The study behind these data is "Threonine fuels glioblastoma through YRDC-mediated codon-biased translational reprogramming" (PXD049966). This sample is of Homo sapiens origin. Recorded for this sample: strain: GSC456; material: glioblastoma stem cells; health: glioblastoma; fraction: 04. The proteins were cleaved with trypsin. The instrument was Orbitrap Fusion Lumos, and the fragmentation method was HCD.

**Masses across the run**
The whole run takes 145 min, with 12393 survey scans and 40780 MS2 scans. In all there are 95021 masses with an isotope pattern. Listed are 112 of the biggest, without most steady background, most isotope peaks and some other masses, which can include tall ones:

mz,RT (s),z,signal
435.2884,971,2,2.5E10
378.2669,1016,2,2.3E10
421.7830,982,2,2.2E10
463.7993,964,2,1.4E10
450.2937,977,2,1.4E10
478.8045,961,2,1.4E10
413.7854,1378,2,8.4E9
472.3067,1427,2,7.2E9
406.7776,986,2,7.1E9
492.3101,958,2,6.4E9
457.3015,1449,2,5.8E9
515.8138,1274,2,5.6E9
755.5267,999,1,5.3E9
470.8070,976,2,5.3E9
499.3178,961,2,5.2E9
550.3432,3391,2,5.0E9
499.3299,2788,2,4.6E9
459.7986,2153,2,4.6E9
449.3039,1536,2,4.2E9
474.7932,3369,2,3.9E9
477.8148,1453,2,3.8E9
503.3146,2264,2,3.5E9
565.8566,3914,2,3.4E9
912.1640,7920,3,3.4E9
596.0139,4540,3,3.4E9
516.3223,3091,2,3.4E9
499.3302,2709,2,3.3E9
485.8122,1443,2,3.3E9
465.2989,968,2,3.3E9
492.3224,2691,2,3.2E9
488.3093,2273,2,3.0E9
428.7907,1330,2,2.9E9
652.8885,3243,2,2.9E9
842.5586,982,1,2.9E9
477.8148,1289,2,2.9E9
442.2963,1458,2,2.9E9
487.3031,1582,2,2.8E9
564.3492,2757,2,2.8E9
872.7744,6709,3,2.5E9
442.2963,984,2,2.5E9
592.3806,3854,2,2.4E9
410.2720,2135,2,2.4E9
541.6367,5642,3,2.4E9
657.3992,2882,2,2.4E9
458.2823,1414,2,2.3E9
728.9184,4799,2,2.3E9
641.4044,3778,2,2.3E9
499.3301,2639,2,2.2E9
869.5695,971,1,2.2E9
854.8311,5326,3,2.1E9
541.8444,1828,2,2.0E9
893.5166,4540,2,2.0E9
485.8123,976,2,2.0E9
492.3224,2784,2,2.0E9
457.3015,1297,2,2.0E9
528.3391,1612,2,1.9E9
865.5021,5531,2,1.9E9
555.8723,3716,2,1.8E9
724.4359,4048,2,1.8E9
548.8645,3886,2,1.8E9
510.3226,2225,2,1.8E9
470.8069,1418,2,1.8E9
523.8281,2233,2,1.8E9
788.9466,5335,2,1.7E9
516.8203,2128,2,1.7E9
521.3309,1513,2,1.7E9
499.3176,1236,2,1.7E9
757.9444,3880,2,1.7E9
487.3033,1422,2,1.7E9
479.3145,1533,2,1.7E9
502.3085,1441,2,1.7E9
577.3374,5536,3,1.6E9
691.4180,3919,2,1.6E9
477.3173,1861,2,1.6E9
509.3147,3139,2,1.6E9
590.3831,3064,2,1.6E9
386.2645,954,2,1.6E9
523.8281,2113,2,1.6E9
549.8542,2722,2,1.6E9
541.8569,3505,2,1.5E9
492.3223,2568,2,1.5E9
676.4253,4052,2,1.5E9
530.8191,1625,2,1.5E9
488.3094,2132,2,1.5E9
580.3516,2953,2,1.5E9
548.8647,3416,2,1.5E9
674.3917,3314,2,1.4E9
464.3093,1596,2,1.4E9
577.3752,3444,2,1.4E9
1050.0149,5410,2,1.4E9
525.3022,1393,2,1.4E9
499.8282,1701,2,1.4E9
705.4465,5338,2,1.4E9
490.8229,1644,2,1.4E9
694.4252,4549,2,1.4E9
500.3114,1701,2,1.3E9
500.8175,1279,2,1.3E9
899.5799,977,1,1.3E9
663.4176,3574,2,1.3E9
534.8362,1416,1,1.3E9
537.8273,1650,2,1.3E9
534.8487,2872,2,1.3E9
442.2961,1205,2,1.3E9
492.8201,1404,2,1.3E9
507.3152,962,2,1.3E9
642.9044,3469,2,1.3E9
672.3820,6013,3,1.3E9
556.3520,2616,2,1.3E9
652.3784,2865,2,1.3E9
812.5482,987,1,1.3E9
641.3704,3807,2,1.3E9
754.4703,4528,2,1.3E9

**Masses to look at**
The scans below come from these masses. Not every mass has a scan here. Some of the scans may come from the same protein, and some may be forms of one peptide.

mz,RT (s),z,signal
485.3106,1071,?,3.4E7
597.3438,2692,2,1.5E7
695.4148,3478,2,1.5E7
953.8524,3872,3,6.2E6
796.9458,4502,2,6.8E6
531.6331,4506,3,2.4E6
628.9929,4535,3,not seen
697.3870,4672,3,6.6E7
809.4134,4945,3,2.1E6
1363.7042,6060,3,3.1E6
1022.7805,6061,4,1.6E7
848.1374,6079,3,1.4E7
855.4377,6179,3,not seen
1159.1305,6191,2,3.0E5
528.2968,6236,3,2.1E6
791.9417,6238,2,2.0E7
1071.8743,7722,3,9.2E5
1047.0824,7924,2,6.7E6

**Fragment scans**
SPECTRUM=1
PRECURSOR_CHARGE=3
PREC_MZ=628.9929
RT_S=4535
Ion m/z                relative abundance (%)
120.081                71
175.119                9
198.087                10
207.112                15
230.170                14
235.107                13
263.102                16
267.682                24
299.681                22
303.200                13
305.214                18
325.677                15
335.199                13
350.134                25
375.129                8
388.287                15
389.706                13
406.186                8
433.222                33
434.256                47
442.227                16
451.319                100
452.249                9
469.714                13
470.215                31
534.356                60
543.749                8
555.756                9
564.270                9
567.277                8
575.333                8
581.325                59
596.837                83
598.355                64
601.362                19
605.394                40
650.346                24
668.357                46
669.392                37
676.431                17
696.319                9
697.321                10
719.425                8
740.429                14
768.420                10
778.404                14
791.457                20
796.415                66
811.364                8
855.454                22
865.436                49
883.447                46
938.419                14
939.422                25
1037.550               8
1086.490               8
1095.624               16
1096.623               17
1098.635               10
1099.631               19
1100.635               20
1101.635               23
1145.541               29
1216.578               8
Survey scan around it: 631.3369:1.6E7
Assigned peaks: {"y1 +K[TMTpro]": 451.319, "y2 +M[Oxidation]": 598.355, "y2^2": 299.681, "y3 +A": 669.392, "y3^2": 335.199, "y4 +A": 740.429, "y5 +D": 855.454, "b1 +[TMTpro]-E": 434.256, "b2 +F": 581.325, "b3 +S": 668.357, "b4 +Q": 796.415, "b5 +S": 883.447, "b7 +FD": 1145.541, "b8 +A": 1216.578, "y2-CH4SO": 534.356, "y2-CH4SO^2": 267.682, "y3-CH4SO": 605.394, "y3-CH4SO^2": 303.200, "y4-CH4SO": 676.431, "y5-CH4SO": 791.457, "b3-H2O": 650.346, "b4-H2O": 778.404, "b5-H2O": 865.436, "a4": 768.420, "int(FS-CO)": 207.112, "int(FS)": 235.107, "int(FD)": 263.102, "int(SFD)": 350.134, "Imm-F": 120.081, "intact tag": 305.214}
Call: [TMTpro]-EFSQSFDAAM[Oxidation]K[TMTpro]
Chance of being right: 0.99
From: Ubiquitin carboxyl-terminal hydrolase isozyme L5 (UCHL5, Q9Y5K5)

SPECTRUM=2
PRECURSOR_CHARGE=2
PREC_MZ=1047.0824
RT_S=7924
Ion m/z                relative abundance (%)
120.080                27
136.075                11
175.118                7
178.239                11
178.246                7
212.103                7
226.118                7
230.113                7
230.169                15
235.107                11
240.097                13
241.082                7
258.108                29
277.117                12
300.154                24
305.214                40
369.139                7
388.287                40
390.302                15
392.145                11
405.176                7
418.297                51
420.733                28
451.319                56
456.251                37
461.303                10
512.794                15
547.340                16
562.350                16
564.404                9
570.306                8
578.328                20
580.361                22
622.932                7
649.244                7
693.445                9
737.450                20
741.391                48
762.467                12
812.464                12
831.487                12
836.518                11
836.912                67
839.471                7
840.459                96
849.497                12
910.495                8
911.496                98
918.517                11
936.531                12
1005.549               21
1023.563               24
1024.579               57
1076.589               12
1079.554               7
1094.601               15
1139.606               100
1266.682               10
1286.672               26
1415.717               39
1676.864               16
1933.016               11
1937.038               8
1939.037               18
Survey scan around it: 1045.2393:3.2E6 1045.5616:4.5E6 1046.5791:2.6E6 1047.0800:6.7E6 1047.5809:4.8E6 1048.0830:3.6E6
Assigned peaks: {"y1 +R": 175.118, "b1 +[TMTpro]-I": 418.297, "b2 +E": 547.340, "y12-H2O": 1415.717, "a1": 390.302, "Imm-F": 120.080, "intact tag": 305.214}
Call: [TMTpro]-IEIQNIFEEAQSLVR
Chance of being right: 0.60
From: BAG family molecular chaperone regulator 5 (BAG5, Q9UL15), if the peptide is right

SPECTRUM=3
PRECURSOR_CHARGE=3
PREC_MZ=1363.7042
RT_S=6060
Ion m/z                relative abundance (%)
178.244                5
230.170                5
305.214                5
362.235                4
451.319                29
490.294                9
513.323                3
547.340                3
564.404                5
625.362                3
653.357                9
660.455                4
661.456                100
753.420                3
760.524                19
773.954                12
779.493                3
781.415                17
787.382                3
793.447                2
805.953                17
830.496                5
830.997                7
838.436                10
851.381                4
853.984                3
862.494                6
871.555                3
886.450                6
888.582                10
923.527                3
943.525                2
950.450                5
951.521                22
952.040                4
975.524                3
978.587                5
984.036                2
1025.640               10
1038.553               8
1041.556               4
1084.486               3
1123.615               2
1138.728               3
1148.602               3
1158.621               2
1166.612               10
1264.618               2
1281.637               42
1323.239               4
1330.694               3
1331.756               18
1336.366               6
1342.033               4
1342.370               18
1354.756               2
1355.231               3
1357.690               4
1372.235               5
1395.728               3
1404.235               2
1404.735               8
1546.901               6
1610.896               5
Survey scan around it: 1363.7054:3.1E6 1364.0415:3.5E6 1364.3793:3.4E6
Assigned peaks: {"y1 +K[TMTpro]": 451.319, "y2 +I": 564.404, "y3 +P": 661.456, "y4 +V": 760.524, "y5 +Q": 888.582, "y6 +H": 1025.640, "y6^2": 513.323, "y7 +I": 1138.728, "y11": 1610.896, "y11^2": 805.953, "y12^2 +L": 862.494, "y14^2 +QD": 984.036, "y15^2 +D": 1041.556, "y22^2": 1404.235, "b1 +[TMTpro]-G": 362.235, "b2 +Q": 490.294, "b3 +Y": 653.357, "b4 +Q": 781.415, "b5 +G": 838.436, "b6 +L": 951.521, "b7 +S": 1038.553, "b8 +Q": 1166.612, "b9 +D": 1281.637, "y5-NH3": 871.555, "y11-CH4SO": 1546.901, "y11-CH4SO^2": 773.954, "y12-CH4SO^2": 830.496, "y12-NH3^2": 853.984, "y14-CH4SO^2": 952.040, "y14-NH3^2": 975.524, "y22-CH4SO^2": 1372.235, "y22-NH3^2": 1395.728, "b8-H2O": 1148.602, "b9-NH3": 1264.618, "a3": 625.362, "a4": 753.420, "a6": 923.527, "precursor-CH4SO^3": 1342.033, "precursor-NH3^3": 1357.690, "intact tag": 305.214, "y12-CH4SO^2 13C": 830.997, "precursor-CH4SO^3 13C": 1342.370, "y22^2 13C": 1404.735}
Call: [TMTpro]-GQYQGLSQDPNSLSNLDQDLPNNM[Oxidation]IHQVPIK[TMTpro] isolated at M+1
Chance of being right: 0.85
From: UDP-glucose:glycoprotein glucosyltransferase 1 (UGGT1, Q9NYU2)

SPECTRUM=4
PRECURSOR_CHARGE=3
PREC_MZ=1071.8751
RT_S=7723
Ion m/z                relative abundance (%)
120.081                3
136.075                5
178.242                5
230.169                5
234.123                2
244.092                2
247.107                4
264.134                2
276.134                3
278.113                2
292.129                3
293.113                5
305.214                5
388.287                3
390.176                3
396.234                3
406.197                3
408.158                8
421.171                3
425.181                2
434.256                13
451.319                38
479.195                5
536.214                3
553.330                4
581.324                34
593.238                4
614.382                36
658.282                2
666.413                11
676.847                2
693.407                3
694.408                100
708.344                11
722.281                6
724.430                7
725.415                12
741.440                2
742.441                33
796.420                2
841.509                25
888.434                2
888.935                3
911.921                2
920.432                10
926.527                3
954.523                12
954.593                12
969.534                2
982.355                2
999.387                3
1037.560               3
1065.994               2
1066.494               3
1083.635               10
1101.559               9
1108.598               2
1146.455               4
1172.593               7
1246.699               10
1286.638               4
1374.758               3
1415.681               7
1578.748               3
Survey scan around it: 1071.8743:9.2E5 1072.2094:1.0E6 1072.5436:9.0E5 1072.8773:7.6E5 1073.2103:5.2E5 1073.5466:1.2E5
Assigned peaks: {"y1 +K[TMTpro]": 451.319, "y2 +Y": 614.382, "y3 +Q": 742.441, "y4 +V": 841.509, "y5 +L": 954.593, "y6 +E": 1083.635, "y7 +Y": 1246.699, "y8 +Q": 1374.758, "b1 +[TMTpro]-E": 434.256, "b2 +F": 581.324, "b3 +I": 694.408, "b5 +PY": 954.523, "b6 +M[Oxidation]": 1101.559, "b7 +A": 1172.593, "b8 +N": 1286.638, "b9 +E": 1415.681, "b10 +Y": 1578.748, "y3-H2O": 724.430, "y3-NH3": 725.415, "b6-CH4SO": 1037.560, "b7-CH4SO": 1108.598, "a2": 553.330, "a3": 666.413, "a5": 926.527, "int(NE)": 244.092, "int(QY-CO)": 264.134, "int(FQ)": 276.134, "int(YN)": 278.113, "int(QY)": 292.129, "int(EY)": 293.113, "int(NFQ)": 390.176, "int(YEL)": 406.197, "int(PYM[Oxidation])": 408.158, "int(QYE)": 421.171, "int(YNF)": 425.181, "int(PYM[Oxidation]A)": 479.195, "int(PYM[Oxidation]AN)": 593.238, "int(PYM[Oxidation]ANE)": 722.281, "Imm-F": 120.081, "Imm-Y": 136.075, "intact tag": 305.214}
Call: [TMTpro]-EFIPYM[Oxidation]ANEYNFQYELVQYK[TMTpro]
Chance of being right: 0.99
From: UDP-glucose:glycoprotein glucosyltransferase 1 (UGGT1, Q9NYU2)

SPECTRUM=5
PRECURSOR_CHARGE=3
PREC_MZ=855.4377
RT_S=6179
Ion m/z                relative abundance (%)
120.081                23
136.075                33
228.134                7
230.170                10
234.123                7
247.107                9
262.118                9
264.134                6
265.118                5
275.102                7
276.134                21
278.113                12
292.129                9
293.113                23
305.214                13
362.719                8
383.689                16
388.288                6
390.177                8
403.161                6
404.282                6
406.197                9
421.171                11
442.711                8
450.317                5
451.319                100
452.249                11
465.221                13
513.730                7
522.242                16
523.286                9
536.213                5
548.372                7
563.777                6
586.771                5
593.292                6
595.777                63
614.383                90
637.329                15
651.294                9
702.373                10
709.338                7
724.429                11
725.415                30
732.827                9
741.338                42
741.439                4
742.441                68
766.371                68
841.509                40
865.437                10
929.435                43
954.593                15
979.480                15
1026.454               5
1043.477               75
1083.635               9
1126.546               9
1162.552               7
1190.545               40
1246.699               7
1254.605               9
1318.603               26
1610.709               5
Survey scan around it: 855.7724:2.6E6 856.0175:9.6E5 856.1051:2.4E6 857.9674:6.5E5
Compared with scan 4, the neutral mass is about 649.31 Da lighter. The peaks in common include that scan's y1, y2, y3, y4, y5, y6 and y7. Shifted by that mass: scan 4's b6 to 452.249 (b1 here), b7 to 523.286 (b2 here), b8 to 637.329 (b3 here), b9 to 766.371 (b4 here), b10 to 929.435 (b5 here).
Assigned peaks: {"y1 +K[TMTpro]": 451.319, "y2 +Y": 614.383, "y3 +Q": 742.441, "y4 +V": 841.509, "y5 +L": 954.593, "y6 +E": 1083.635, "y7 +Y": 1246.699, "b1 +[TMTpro]-M[Oxidation]": 452.249, "b2 +A": 523.286, "b3 +N": 637.329, "b4 +E": 766.371, "b5 +Y": 929.435, "b6 +N": 1043.477, "b7 +F": 1190.545, "b8 +Q": 1318.603, "b10 +YE": 1610.709, "y3-H2O": 724.429, "y3-NH3": 725.415, "b4-CH4SO": 702.373, "b5-CH4SO": 865.437, "b6-CH4SO": 979.480, "b6-NH3": 1026.454, "b7-CH4SO": 1126.546, "b8-CH4SO": 1254.605, "a7": 1162.552, "int(VQ)": 228.134, "int(NF-CO)": 234.123, "int(NF)": 262.118, "int(QY-CO)": 264.134, "int(EY-CO)": 265.118, "int(EY-H2O)": 275.102, "int(FQ)": 276.134, "int(YN)": 278.113, "int(QY)": 292.129, "int(EY)": 293.113, "int(NFQ)": 390.177, "int(QYE-H2O)": 403.161, "int(YEL)": 406.197, "int(QYE)": 421.171, "Imm-F": 120.081, "Imm-Y": 136.075, "intact tag": 305.214}
Call: [TMTpro]-M[Oxidation]ANEYNFQYELVQYK[TMTpro]
Chance of being right: 0.99
From: UDP-glucose:glycoprotein glucosyltransferase 1 (UGGT1, Q9NYU2)

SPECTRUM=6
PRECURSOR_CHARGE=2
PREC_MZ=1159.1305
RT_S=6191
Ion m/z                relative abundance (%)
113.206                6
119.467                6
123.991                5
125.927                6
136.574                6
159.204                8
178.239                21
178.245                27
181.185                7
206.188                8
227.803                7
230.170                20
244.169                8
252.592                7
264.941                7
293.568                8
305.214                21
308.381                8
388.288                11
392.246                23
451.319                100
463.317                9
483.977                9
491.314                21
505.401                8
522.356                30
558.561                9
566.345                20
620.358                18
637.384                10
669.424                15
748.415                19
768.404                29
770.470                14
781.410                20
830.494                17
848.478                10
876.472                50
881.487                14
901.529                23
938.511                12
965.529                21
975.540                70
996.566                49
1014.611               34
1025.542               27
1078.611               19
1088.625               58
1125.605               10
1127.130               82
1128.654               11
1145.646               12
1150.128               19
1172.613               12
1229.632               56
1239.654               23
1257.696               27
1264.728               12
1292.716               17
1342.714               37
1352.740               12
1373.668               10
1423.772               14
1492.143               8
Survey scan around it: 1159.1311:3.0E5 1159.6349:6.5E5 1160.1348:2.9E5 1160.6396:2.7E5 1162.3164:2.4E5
Assigned peaks: {"y1 +K[TMTpro]": 451.319, "y2 +D": 566.345, "y4 +SD": 768.404, "y5 +L": 881.487, "y6 +G": 938.511, "y7 +S": 1025.542, "y8 +F": 1172.613, "y9 +G": 1229.632, "y10 +I": 1342.714, "b1 +[TMTpro]-S": 392.246, "b2 +V": 491.314, "b3 +E": 620.358, "b4 +Q": 748.415, "b5 +Q": 876.472, "b6 +V": 975.540, "b7 +I": 1088.625, "b8 +G": 1145.646, "b9 +F": 1292.716, "y11-H2O": 1423.772, "a2": 463.317, "a5": 848.478, "a9": 1264.728, "precursor-H2O^2": 1150.128, "intact tag": 305.214}
Call: [TMTpro]-SVEQQVIGFSGLSDDK[TMTpro]
Chance of being right: 0.99
From: BAG family molecular chaperone regulator 5 (BAG5, Q9UL15)

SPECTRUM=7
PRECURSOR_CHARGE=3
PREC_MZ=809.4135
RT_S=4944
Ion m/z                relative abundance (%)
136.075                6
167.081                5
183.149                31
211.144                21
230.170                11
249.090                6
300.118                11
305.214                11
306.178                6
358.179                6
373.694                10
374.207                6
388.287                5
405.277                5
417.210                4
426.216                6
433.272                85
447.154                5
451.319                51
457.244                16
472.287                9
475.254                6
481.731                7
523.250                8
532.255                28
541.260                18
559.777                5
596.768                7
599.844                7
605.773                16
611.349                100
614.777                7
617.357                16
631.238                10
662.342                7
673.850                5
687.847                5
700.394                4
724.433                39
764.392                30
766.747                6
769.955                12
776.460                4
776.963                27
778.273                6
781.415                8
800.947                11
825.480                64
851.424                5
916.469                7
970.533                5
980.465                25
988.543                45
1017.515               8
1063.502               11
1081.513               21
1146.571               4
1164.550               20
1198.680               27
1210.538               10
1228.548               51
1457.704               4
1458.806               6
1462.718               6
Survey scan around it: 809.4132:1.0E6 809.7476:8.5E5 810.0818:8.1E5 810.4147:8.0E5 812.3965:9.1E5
Assigned peaks: {"y1 +K[TMTpro]": 451.319, "y2 +C[Carbamidomethyl]": 611.349, "y2^2": 306.178, "y3 +L": 724.433, "y4 +T": 825.480, "y5 +Y": 988.543, "y7 +PL": 1198.680, "y7^2": 599.844, "b1 +[TMTpro]-Q": 433.272, "b3 +PS": 617.357, "b4 +M[Oxidation]": 764.392, "b5 +S": 851.424, "b6 +E": 980.465, "b7 +T": 1081.513, "b8 +M[Oxidation]": 1228.548, "y5-H2O": 970.533, "b4-CH4SO": 700.394, "b6-CH4SO": 916.469, "b7-CH4SO": 1017.515, "b7-H2O": 1063.502, "b8-CH4SO": 1164.550, "b8-H2O": 1210.538, "a1": 405.277, "int(PL-CO)": 183.149, "int(PL)": 211.144, "int(TM[Oxidation])": 249.090, "int(M[Oxidation]PL)": 358.179, "int(PLY)": 374.207, "int(PLYT)": 475.254, "Imm-Y": 136.075, "intact tag": 305.214}
Call: [TMTpro]-QPSM[Oxidation]SETM[Oxidation]PLYTLC[Carbamidomethyl]K[TMTpro]
Chance of being right: 0.99
From: RNA polymerase II subunit A C-terminal domain phosphatase (CTDP1, Q9Y5B0)

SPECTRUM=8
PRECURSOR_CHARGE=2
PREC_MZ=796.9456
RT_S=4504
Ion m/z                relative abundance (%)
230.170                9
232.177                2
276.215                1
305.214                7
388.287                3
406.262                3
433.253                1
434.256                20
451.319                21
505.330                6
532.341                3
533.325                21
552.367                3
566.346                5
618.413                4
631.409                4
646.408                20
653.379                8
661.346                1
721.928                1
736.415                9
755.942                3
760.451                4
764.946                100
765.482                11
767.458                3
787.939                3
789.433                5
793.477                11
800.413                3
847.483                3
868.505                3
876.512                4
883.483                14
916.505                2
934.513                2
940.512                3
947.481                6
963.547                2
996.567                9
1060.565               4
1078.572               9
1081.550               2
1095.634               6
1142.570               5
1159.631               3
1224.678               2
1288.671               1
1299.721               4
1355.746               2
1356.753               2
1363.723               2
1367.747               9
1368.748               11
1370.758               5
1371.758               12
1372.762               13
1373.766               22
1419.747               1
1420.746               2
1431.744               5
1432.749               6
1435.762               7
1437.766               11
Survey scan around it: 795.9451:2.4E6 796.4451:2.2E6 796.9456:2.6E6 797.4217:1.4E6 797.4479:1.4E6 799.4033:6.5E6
Assigned peaks: {"y1 +K[TMTpro]": 451.319, "y2 +D": 566.346, "y3 +S": 653.379, "y4 +M[Oxidation]": 800.413, "y5 +F": 947.481, "y6 +I": 1060.565, "y7 +V": 1159.631, "b1 +[TMTpro]-E": 434.256, "b2 +V": 533.325, "b3 +I": 646.408, "b4 +F": 793.477, "b5 +M[Oxidation]": 940.512, "b7 +SD": 1142.570, "y4-CH4SO": 736.415, "y5-CH4SO": 883.483, "y6-CH4SO": 996.567, "y7-CH4SO": 1095.634, "b5-CH4SO": 876.512, "b6-CH4SO": 963.547, "b7-CH4SO": 1078.572, "a1": 406.262, "a2": 505.330, "a3": 618.413, "a4": 765.482, "precursor-CH4SO^2": 764.946, "precursor-H2O^2": 787.939, "intact tag": 305.214}
Call: [TMTpro]-EVIFM[Oxidation]SDK[TMTpro]
Chance of being right: 0.99
From: Deoxycytidylate deaminase (DCTD, P32321)

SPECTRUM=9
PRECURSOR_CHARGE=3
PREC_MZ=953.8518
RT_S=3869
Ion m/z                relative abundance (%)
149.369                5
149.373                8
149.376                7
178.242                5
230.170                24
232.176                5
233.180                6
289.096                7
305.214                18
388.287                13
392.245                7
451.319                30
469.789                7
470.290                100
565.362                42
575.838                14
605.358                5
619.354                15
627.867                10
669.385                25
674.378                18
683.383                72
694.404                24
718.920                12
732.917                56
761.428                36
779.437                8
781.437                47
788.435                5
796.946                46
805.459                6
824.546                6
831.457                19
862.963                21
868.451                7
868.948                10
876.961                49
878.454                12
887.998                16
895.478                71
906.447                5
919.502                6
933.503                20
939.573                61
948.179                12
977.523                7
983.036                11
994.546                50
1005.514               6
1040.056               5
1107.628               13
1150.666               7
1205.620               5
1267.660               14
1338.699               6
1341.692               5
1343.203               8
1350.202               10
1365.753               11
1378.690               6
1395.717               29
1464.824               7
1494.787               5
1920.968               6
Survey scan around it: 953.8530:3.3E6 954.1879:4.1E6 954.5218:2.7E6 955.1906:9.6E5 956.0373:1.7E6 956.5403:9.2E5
Assigned peaks: {"y1 +K[TMTpro]": 451.319, "y2 +N": 565.362, "y3 +E": 694.404, "y4 +S": 781.437, "y5 +N": 895.478, "y6 +V": 994.546, "y7 +I": 1107.628, "y8 +C[Carbamidomethyl]": 1267.660, "y9 +A": 1338.699, "y10 +G": 1395.717, "y11 +V": 1494.787, "y15": 1920.968, "b1 +[TMTpro]-S": 392.245, "b2 +K[TMTpro]": 824.546, "b3 +D": 939.573, "b3^2": 470.290, "b5 +PN": 1150.666, "b5^2": 575.838, "b6^2 +S": 619.354, "b7 +Q": 1365.753, "b7^2": 683.383, "b8 +V": 1464.824, "b8^2": 732.917, "b9^2 +G": 761.428, "b10^2 +A": 796.946, "b11^2 +C[Carbamidomethyl]": 876.961, "b12^2 +I": 933.503, "b13^2 +V": 983.036, "b14^2 +N": 1040.056, "y5-NH3": 878.454, "y6-NH3": 977.523, "y10-NH3": 1378.690, "b7-H2O^2": 674.378, "b10-NH3^2": 788.435, "b11-NH3^2": 868.451, "precursor-NH3^3": 948.179, "int(GAC[Carbamidomethyl])": 289.096, "intact tag": 305.214, "b11-NH3^2 13C": 868.948}
Call: [TMTpro]-SK[TMTpro]DPNSQVGAC[Carbamidomethyl]IVNSENK[TMTpro]
Chance of being right: 0.99
From: Deoxycytidylate deaminase (DCTD, P32321)

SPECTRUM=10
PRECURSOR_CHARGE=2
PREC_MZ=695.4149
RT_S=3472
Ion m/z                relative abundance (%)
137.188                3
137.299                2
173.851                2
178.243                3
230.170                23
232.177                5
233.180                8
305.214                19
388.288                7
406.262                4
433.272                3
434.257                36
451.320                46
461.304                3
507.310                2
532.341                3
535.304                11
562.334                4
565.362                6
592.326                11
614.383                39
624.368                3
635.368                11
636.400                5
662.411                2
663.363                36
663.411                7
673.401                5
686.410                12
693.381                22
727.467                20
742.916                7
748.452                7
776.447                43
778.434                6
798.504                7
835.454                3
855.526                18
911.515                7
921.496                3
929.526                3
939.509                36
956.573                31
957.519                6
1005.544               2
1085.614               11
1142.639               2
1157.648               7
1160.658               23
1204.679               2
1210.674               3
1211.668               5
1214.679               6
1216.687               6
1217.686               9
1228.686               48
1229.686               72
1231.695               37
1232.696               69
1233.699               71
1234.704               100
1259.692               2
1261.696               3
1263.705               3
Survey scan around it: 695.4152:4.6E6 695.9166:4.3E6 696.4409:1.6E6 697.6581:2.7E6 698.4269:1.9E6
Assigned peaks: {"y1 +K[TMTpro]": 451.320, "y2 +Y": 614.383, "y3 +L": 727.467, "y4 +A": 798.504, "y5 +G": 855.526, "y6 +T": 956.573, "b1 +[TMTpro]-E": 434.257, "b2 +T": 535.304, "b3 +G": 592.326, "b4 +A": 663.363, "b5 +L": 776.447, "b6 +Y": 939.509, "b6-H2O": 921.496, "a1": 406.262, "a2": 507.310, "a4": 635.368, "a5": 748.452, "a6": 911.515, "precursor-H2O^2": 686.410, "intact tag": 305.214}
Call: [TMTpro]-ETGALYK[TMTpro]
Chance of being right: 0.99
From: UDP-glucose:glycoprotein glucosyltransferase 1 (UGGT1, Q9NYU2)

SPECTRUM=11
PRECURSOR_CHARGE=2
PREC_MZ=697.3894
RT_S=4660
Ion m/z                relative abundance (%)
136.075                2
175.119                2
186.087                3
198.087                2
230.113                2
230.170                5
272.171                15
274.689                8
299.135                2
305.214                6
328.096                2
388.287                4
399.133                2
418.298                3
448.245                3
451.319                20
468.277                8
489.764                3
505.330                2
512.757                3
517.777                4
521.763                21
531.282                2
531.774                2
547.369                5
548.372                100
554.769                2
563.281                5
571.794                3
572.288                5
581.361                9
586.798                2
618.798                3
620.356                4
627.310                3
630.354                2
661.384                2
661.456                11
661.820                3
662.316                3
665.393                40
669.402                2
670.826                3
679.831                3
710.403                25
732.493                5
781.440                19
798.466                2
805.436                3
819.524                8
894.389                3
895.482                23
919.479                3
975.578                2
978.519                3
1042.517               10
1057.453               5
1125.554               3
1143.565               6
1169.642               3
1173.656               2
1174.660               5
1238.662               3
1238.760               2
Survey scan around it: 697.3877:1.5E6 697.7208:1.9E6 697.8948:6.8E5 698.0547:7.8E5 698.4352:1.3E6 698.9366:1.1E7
Assigned peaks: none
Call: no reliable match

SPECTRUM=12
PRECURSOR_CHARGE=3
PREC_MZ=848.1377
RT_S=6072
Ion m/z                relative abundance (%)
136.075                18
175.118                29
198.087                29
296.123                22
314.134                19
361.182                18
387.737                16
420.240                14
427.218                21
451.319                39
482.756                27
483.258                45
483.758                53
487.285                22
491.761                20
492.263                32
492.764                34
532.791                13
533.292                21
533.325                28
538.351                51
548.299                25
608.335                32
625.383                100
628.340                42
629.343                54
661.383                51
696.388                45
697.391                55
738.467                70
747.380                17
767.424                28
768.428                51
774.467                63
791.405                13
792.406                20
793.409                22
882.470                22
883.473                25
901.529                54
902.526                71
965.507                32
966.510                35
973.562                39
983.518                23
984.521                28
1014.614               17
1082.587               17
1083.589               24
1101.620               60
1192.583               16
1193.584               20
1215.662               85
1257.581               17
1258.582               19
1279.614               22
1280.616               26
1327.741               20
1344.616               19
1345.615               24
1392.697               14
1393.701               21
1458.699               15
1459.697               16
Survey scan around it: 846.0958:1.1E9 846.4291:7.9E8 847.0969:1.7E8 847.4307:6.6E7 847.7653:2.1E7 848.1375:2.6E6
Assigned peaks: {"y1 +K[TMTpro]": 451.319, "y2 +S": 538.351, "y3 +S": 625.383, "y4 +L": 738.467, "y5 +Y": 901.529, "y6 +L": 1014.614, "y9 +PSE": 1327.741, "b2 +[TMTpro]-NE": 548.299, "b3 +L": 661.383, "b4 +L": 774.467, "b5 +Q": 902.526, "b6 +A": 973.562, "b7 +Q": 1101.620, "b8 +N": 1215.662, "int(PSE-H2O)": 296.123, "int(PSE)": 314.134, "int(PSEL)": 427.218, "Imm-Y": 136.075}
Call: [TMTpro]-NELLQAQNPSELYLSSK[TMTpro]
Chance of being right: 0.99
From: BAG family molecular chaperone regulator 5 (BAG5, Q9UL15)

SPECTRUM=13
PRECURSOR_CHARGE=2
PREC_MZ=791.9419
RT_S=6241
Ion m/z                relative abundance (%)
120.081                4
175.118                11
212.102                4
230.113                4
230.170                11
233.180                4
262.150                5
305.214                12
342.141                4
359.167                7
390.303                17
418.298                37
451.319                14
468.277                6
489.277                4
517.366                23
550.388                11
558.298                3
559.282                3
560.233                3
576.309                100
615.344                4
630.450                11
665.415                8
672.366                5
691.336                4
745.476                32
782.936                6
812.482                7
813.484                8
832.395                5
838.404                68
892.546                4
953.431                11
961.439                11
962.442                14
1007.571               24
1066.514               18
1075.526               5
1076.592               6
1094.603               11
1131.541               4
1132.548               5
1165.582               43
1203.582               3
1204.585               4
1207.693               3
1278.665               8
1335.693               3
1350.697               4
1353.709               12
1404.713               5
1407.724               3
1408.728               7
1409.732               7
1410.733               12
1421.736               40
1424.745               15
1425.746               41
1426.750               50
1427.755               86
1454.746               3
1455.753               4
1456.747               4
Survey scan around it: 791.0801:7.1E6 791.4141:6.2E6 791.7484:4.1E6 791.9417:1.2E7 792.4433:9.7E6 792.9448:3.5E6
Assigned peaks: {"y1 +R": 175.118, "y2 +S": 262.150, "y4 +IN": 489.277, "y5 +S": 576.309, "y6 +D": 691.336, "y7 +F": 838.404, "y8 +D": 953.431, "y9 +I": 1066.514, "y10 +V": 1165.582, "b1 +[TMTpro]-I": 418.298, "b2 +V": 517.366, "b3 +I": 630.450, "b4 +D": 745.476, "b5 +F": 892.546, "b6 +D": 1007.571, "b7 +S": 1094.603, "b8 +I": 1207.693, "y3-NH3": 359.167, "y5-H2O": 558.298, "y5-NH3": 559.282, "b7-H2O": 1076.592, "a1": 390.303, "precursor-H2O^2": 782.936, "Imm-F": 120.081, "intact tag": 305.214}
Call: [TMTpro]-IVIDFDSINSR
Chance of being right: 0.99
From: Deoxycytidylate deaminase (DCTD, P32321)

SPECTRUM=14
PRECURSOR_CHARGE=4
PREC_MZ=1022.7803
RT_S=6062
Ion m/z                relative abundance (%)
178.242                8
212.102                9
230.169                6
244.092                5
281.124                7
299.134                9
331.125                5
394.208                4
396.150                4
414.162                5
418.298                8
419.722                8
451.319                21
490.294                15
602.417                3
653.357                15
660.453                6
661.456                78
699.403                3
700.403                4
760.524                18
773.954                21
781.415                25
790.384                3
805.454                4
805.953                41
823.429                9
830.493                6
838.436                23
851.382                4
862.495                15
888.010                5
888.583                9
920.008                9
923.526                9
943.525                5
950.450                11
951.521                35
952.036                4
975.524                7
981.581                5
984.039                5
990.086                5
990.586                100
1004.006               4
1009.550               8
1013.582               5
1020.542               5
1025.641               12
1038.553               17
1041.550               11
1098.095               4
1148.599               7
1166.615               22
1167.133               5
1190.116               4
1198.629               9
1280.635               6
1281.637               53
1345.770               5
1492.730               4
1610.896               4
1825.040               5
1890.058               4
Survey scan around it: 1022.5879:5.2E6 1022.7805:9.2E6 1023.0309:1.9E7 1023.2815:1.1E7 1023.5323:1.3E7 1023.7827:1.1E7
Assigned peaks: {"y1 +K[TMTpro]": 451.319, "y3 +PI": 661.456, "y4 +V": 760.524, "y5 +Q": 888.583, "y6 +H": 1025.641, "y9^2 +NM[Oxidation]I": 700.403, "y11 +PN": 1610.896, "y11^2": 805.953, "y12^2 +L": 862.495, "y13^2 +D": 920.008, "y14^2 +Q": 984.039, "y15^2 +D": 1041.550, "y16^2 +L": 1098.095, "y18^2 +SN": 1198.629, "b2 +[TMTpro]-GQ": 490.294, "b3 +Y": 653.357, "b4 +Q": 781.415, "b5 +G": 838.436, "b6 +L": 951.521, "b7 +S": 1038.553, "b8 +Q": 1166.615, "b9 +D": 1281.637, "b11 +PN": 1492.730, "y11-CH4SO^2": 773.954, "y12-CH4SO^2": 830.493, "y13-CH4SO^2": 888.010, "y14-CH4SO^2": 952.036, "y14-NH3^2": 975.524, "y15-CH4SO^2": 1009.550, "y18-NH3^2": 1190.116, "b7-H2O": 1020.542, "b8-H2O": 1148.599, "a6": 923.526, "int(PN)": 212.102, "int(QD)": 244.092, "int(PNS-H2O)": 281.124, "int(PNS)": 299.134, "int(SQD)": 331.125, "int(DPNS)": 414.162}
Call: [TMTpro]-GQYQGLSQDPNSLSNLDQDLPNNM[Oxidation]IHQVPIK[TMTpro]
Chance of being right: 0.99
From: UDP-glucose:glycoprotein glucosyltransferase 1 (UGGT1, Q9NYU2)

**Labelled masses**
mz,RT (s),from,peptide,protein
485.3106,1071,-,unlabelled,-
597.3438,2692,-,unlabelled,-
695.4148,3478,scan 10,[TMTpro]-ETGALYK[TMTpro],UGGT1
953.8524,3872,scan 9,[TMTpro]-SK[TMTpro]DPNSQVGAC[Carbamidomethyl]IVNSENK[TMTpro],DCTD
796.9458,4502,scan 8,[TMTpro]-EVIFM[Oxidation]SDK[TMTpro],DCTD
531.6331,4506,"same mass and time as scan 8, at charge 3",[TMTpro]-EVIFM[Oxidation]SDK[TMTpro],DCTD
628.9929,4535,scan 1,[TMTpro]-EFSQSFDAAM[Oxidation]K[TMTpro],UCHL5
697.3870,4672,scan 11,unlabelled,-
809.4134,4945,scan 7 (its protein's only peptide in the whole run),[TMTpro]-QPSM[Oxidation]SETM[Oxidation]PLYTLC[Carbamidomethyl]K[TMTpro],CTDP1 (rests on one peptide)
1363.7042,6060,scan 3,[TMTpro]-GQYQGLSQDPNSLSNLDQDLPNNM[Oxidation]IHQVPIK[TMTpro] isolated at M+1,UGGT1
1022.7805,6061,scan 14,[TMTpro]-GQYQGLSQDPNSLSNLDQDLPNNM[Oxidation]IHQVPIK[TMTpro],UGGT1
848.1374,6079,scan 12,[TMTpro]-NELLQAQNPSELYLSSK[TMTpro],BAG5
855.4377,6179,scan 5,[TMTpro]-M[Oxidation]ANEYNFQYELVQYK[TMTpro],UGGT1
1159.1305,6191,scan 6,[TMTpro]-SVEQQVIGFSGLSDDK[TMTpro],BAG5
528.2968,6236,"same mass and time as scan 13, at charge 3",[TMTpro]-IVIDFDSINSR,DCTD
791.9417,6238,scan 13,[TMTpro]-IVIDFDSINSR,DCTD
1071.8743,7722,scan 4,[TMTpro]-EFIPYM[Oxidation]ANEYNFQYELVQYK[TMTpro],UGGT1
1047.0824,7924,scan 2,[TMTpro]-IEIQNIFEEAQSLVR (uncertain),"BAG5, if the peptide is right"

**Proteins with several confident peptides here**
- Scans 3, 4, 5, 10 and 14: 4 peptides of UDP-glucose:glycoprotein glucosyltransferase 1 (UGGT1, Q9NYU2). These scans cover residues 1301-1320, 1436-1466 and 1532-1538 of its 1555 residues.
- Scans 6 and 12: 2 peptides of BAG family molecular chaperone regulator 5 (BAG5, Q9UL15). These scans cover residues 22-37 and 291-307 of its 447 residues. Scan 2 may belong here too.
- Scans 8, 9 and 13: 3 peptides of Deoxycytidylate deaminase (DCTD, P32321). These scans cover residues 30-47, 124-131 and 162-172 of its 178 residues.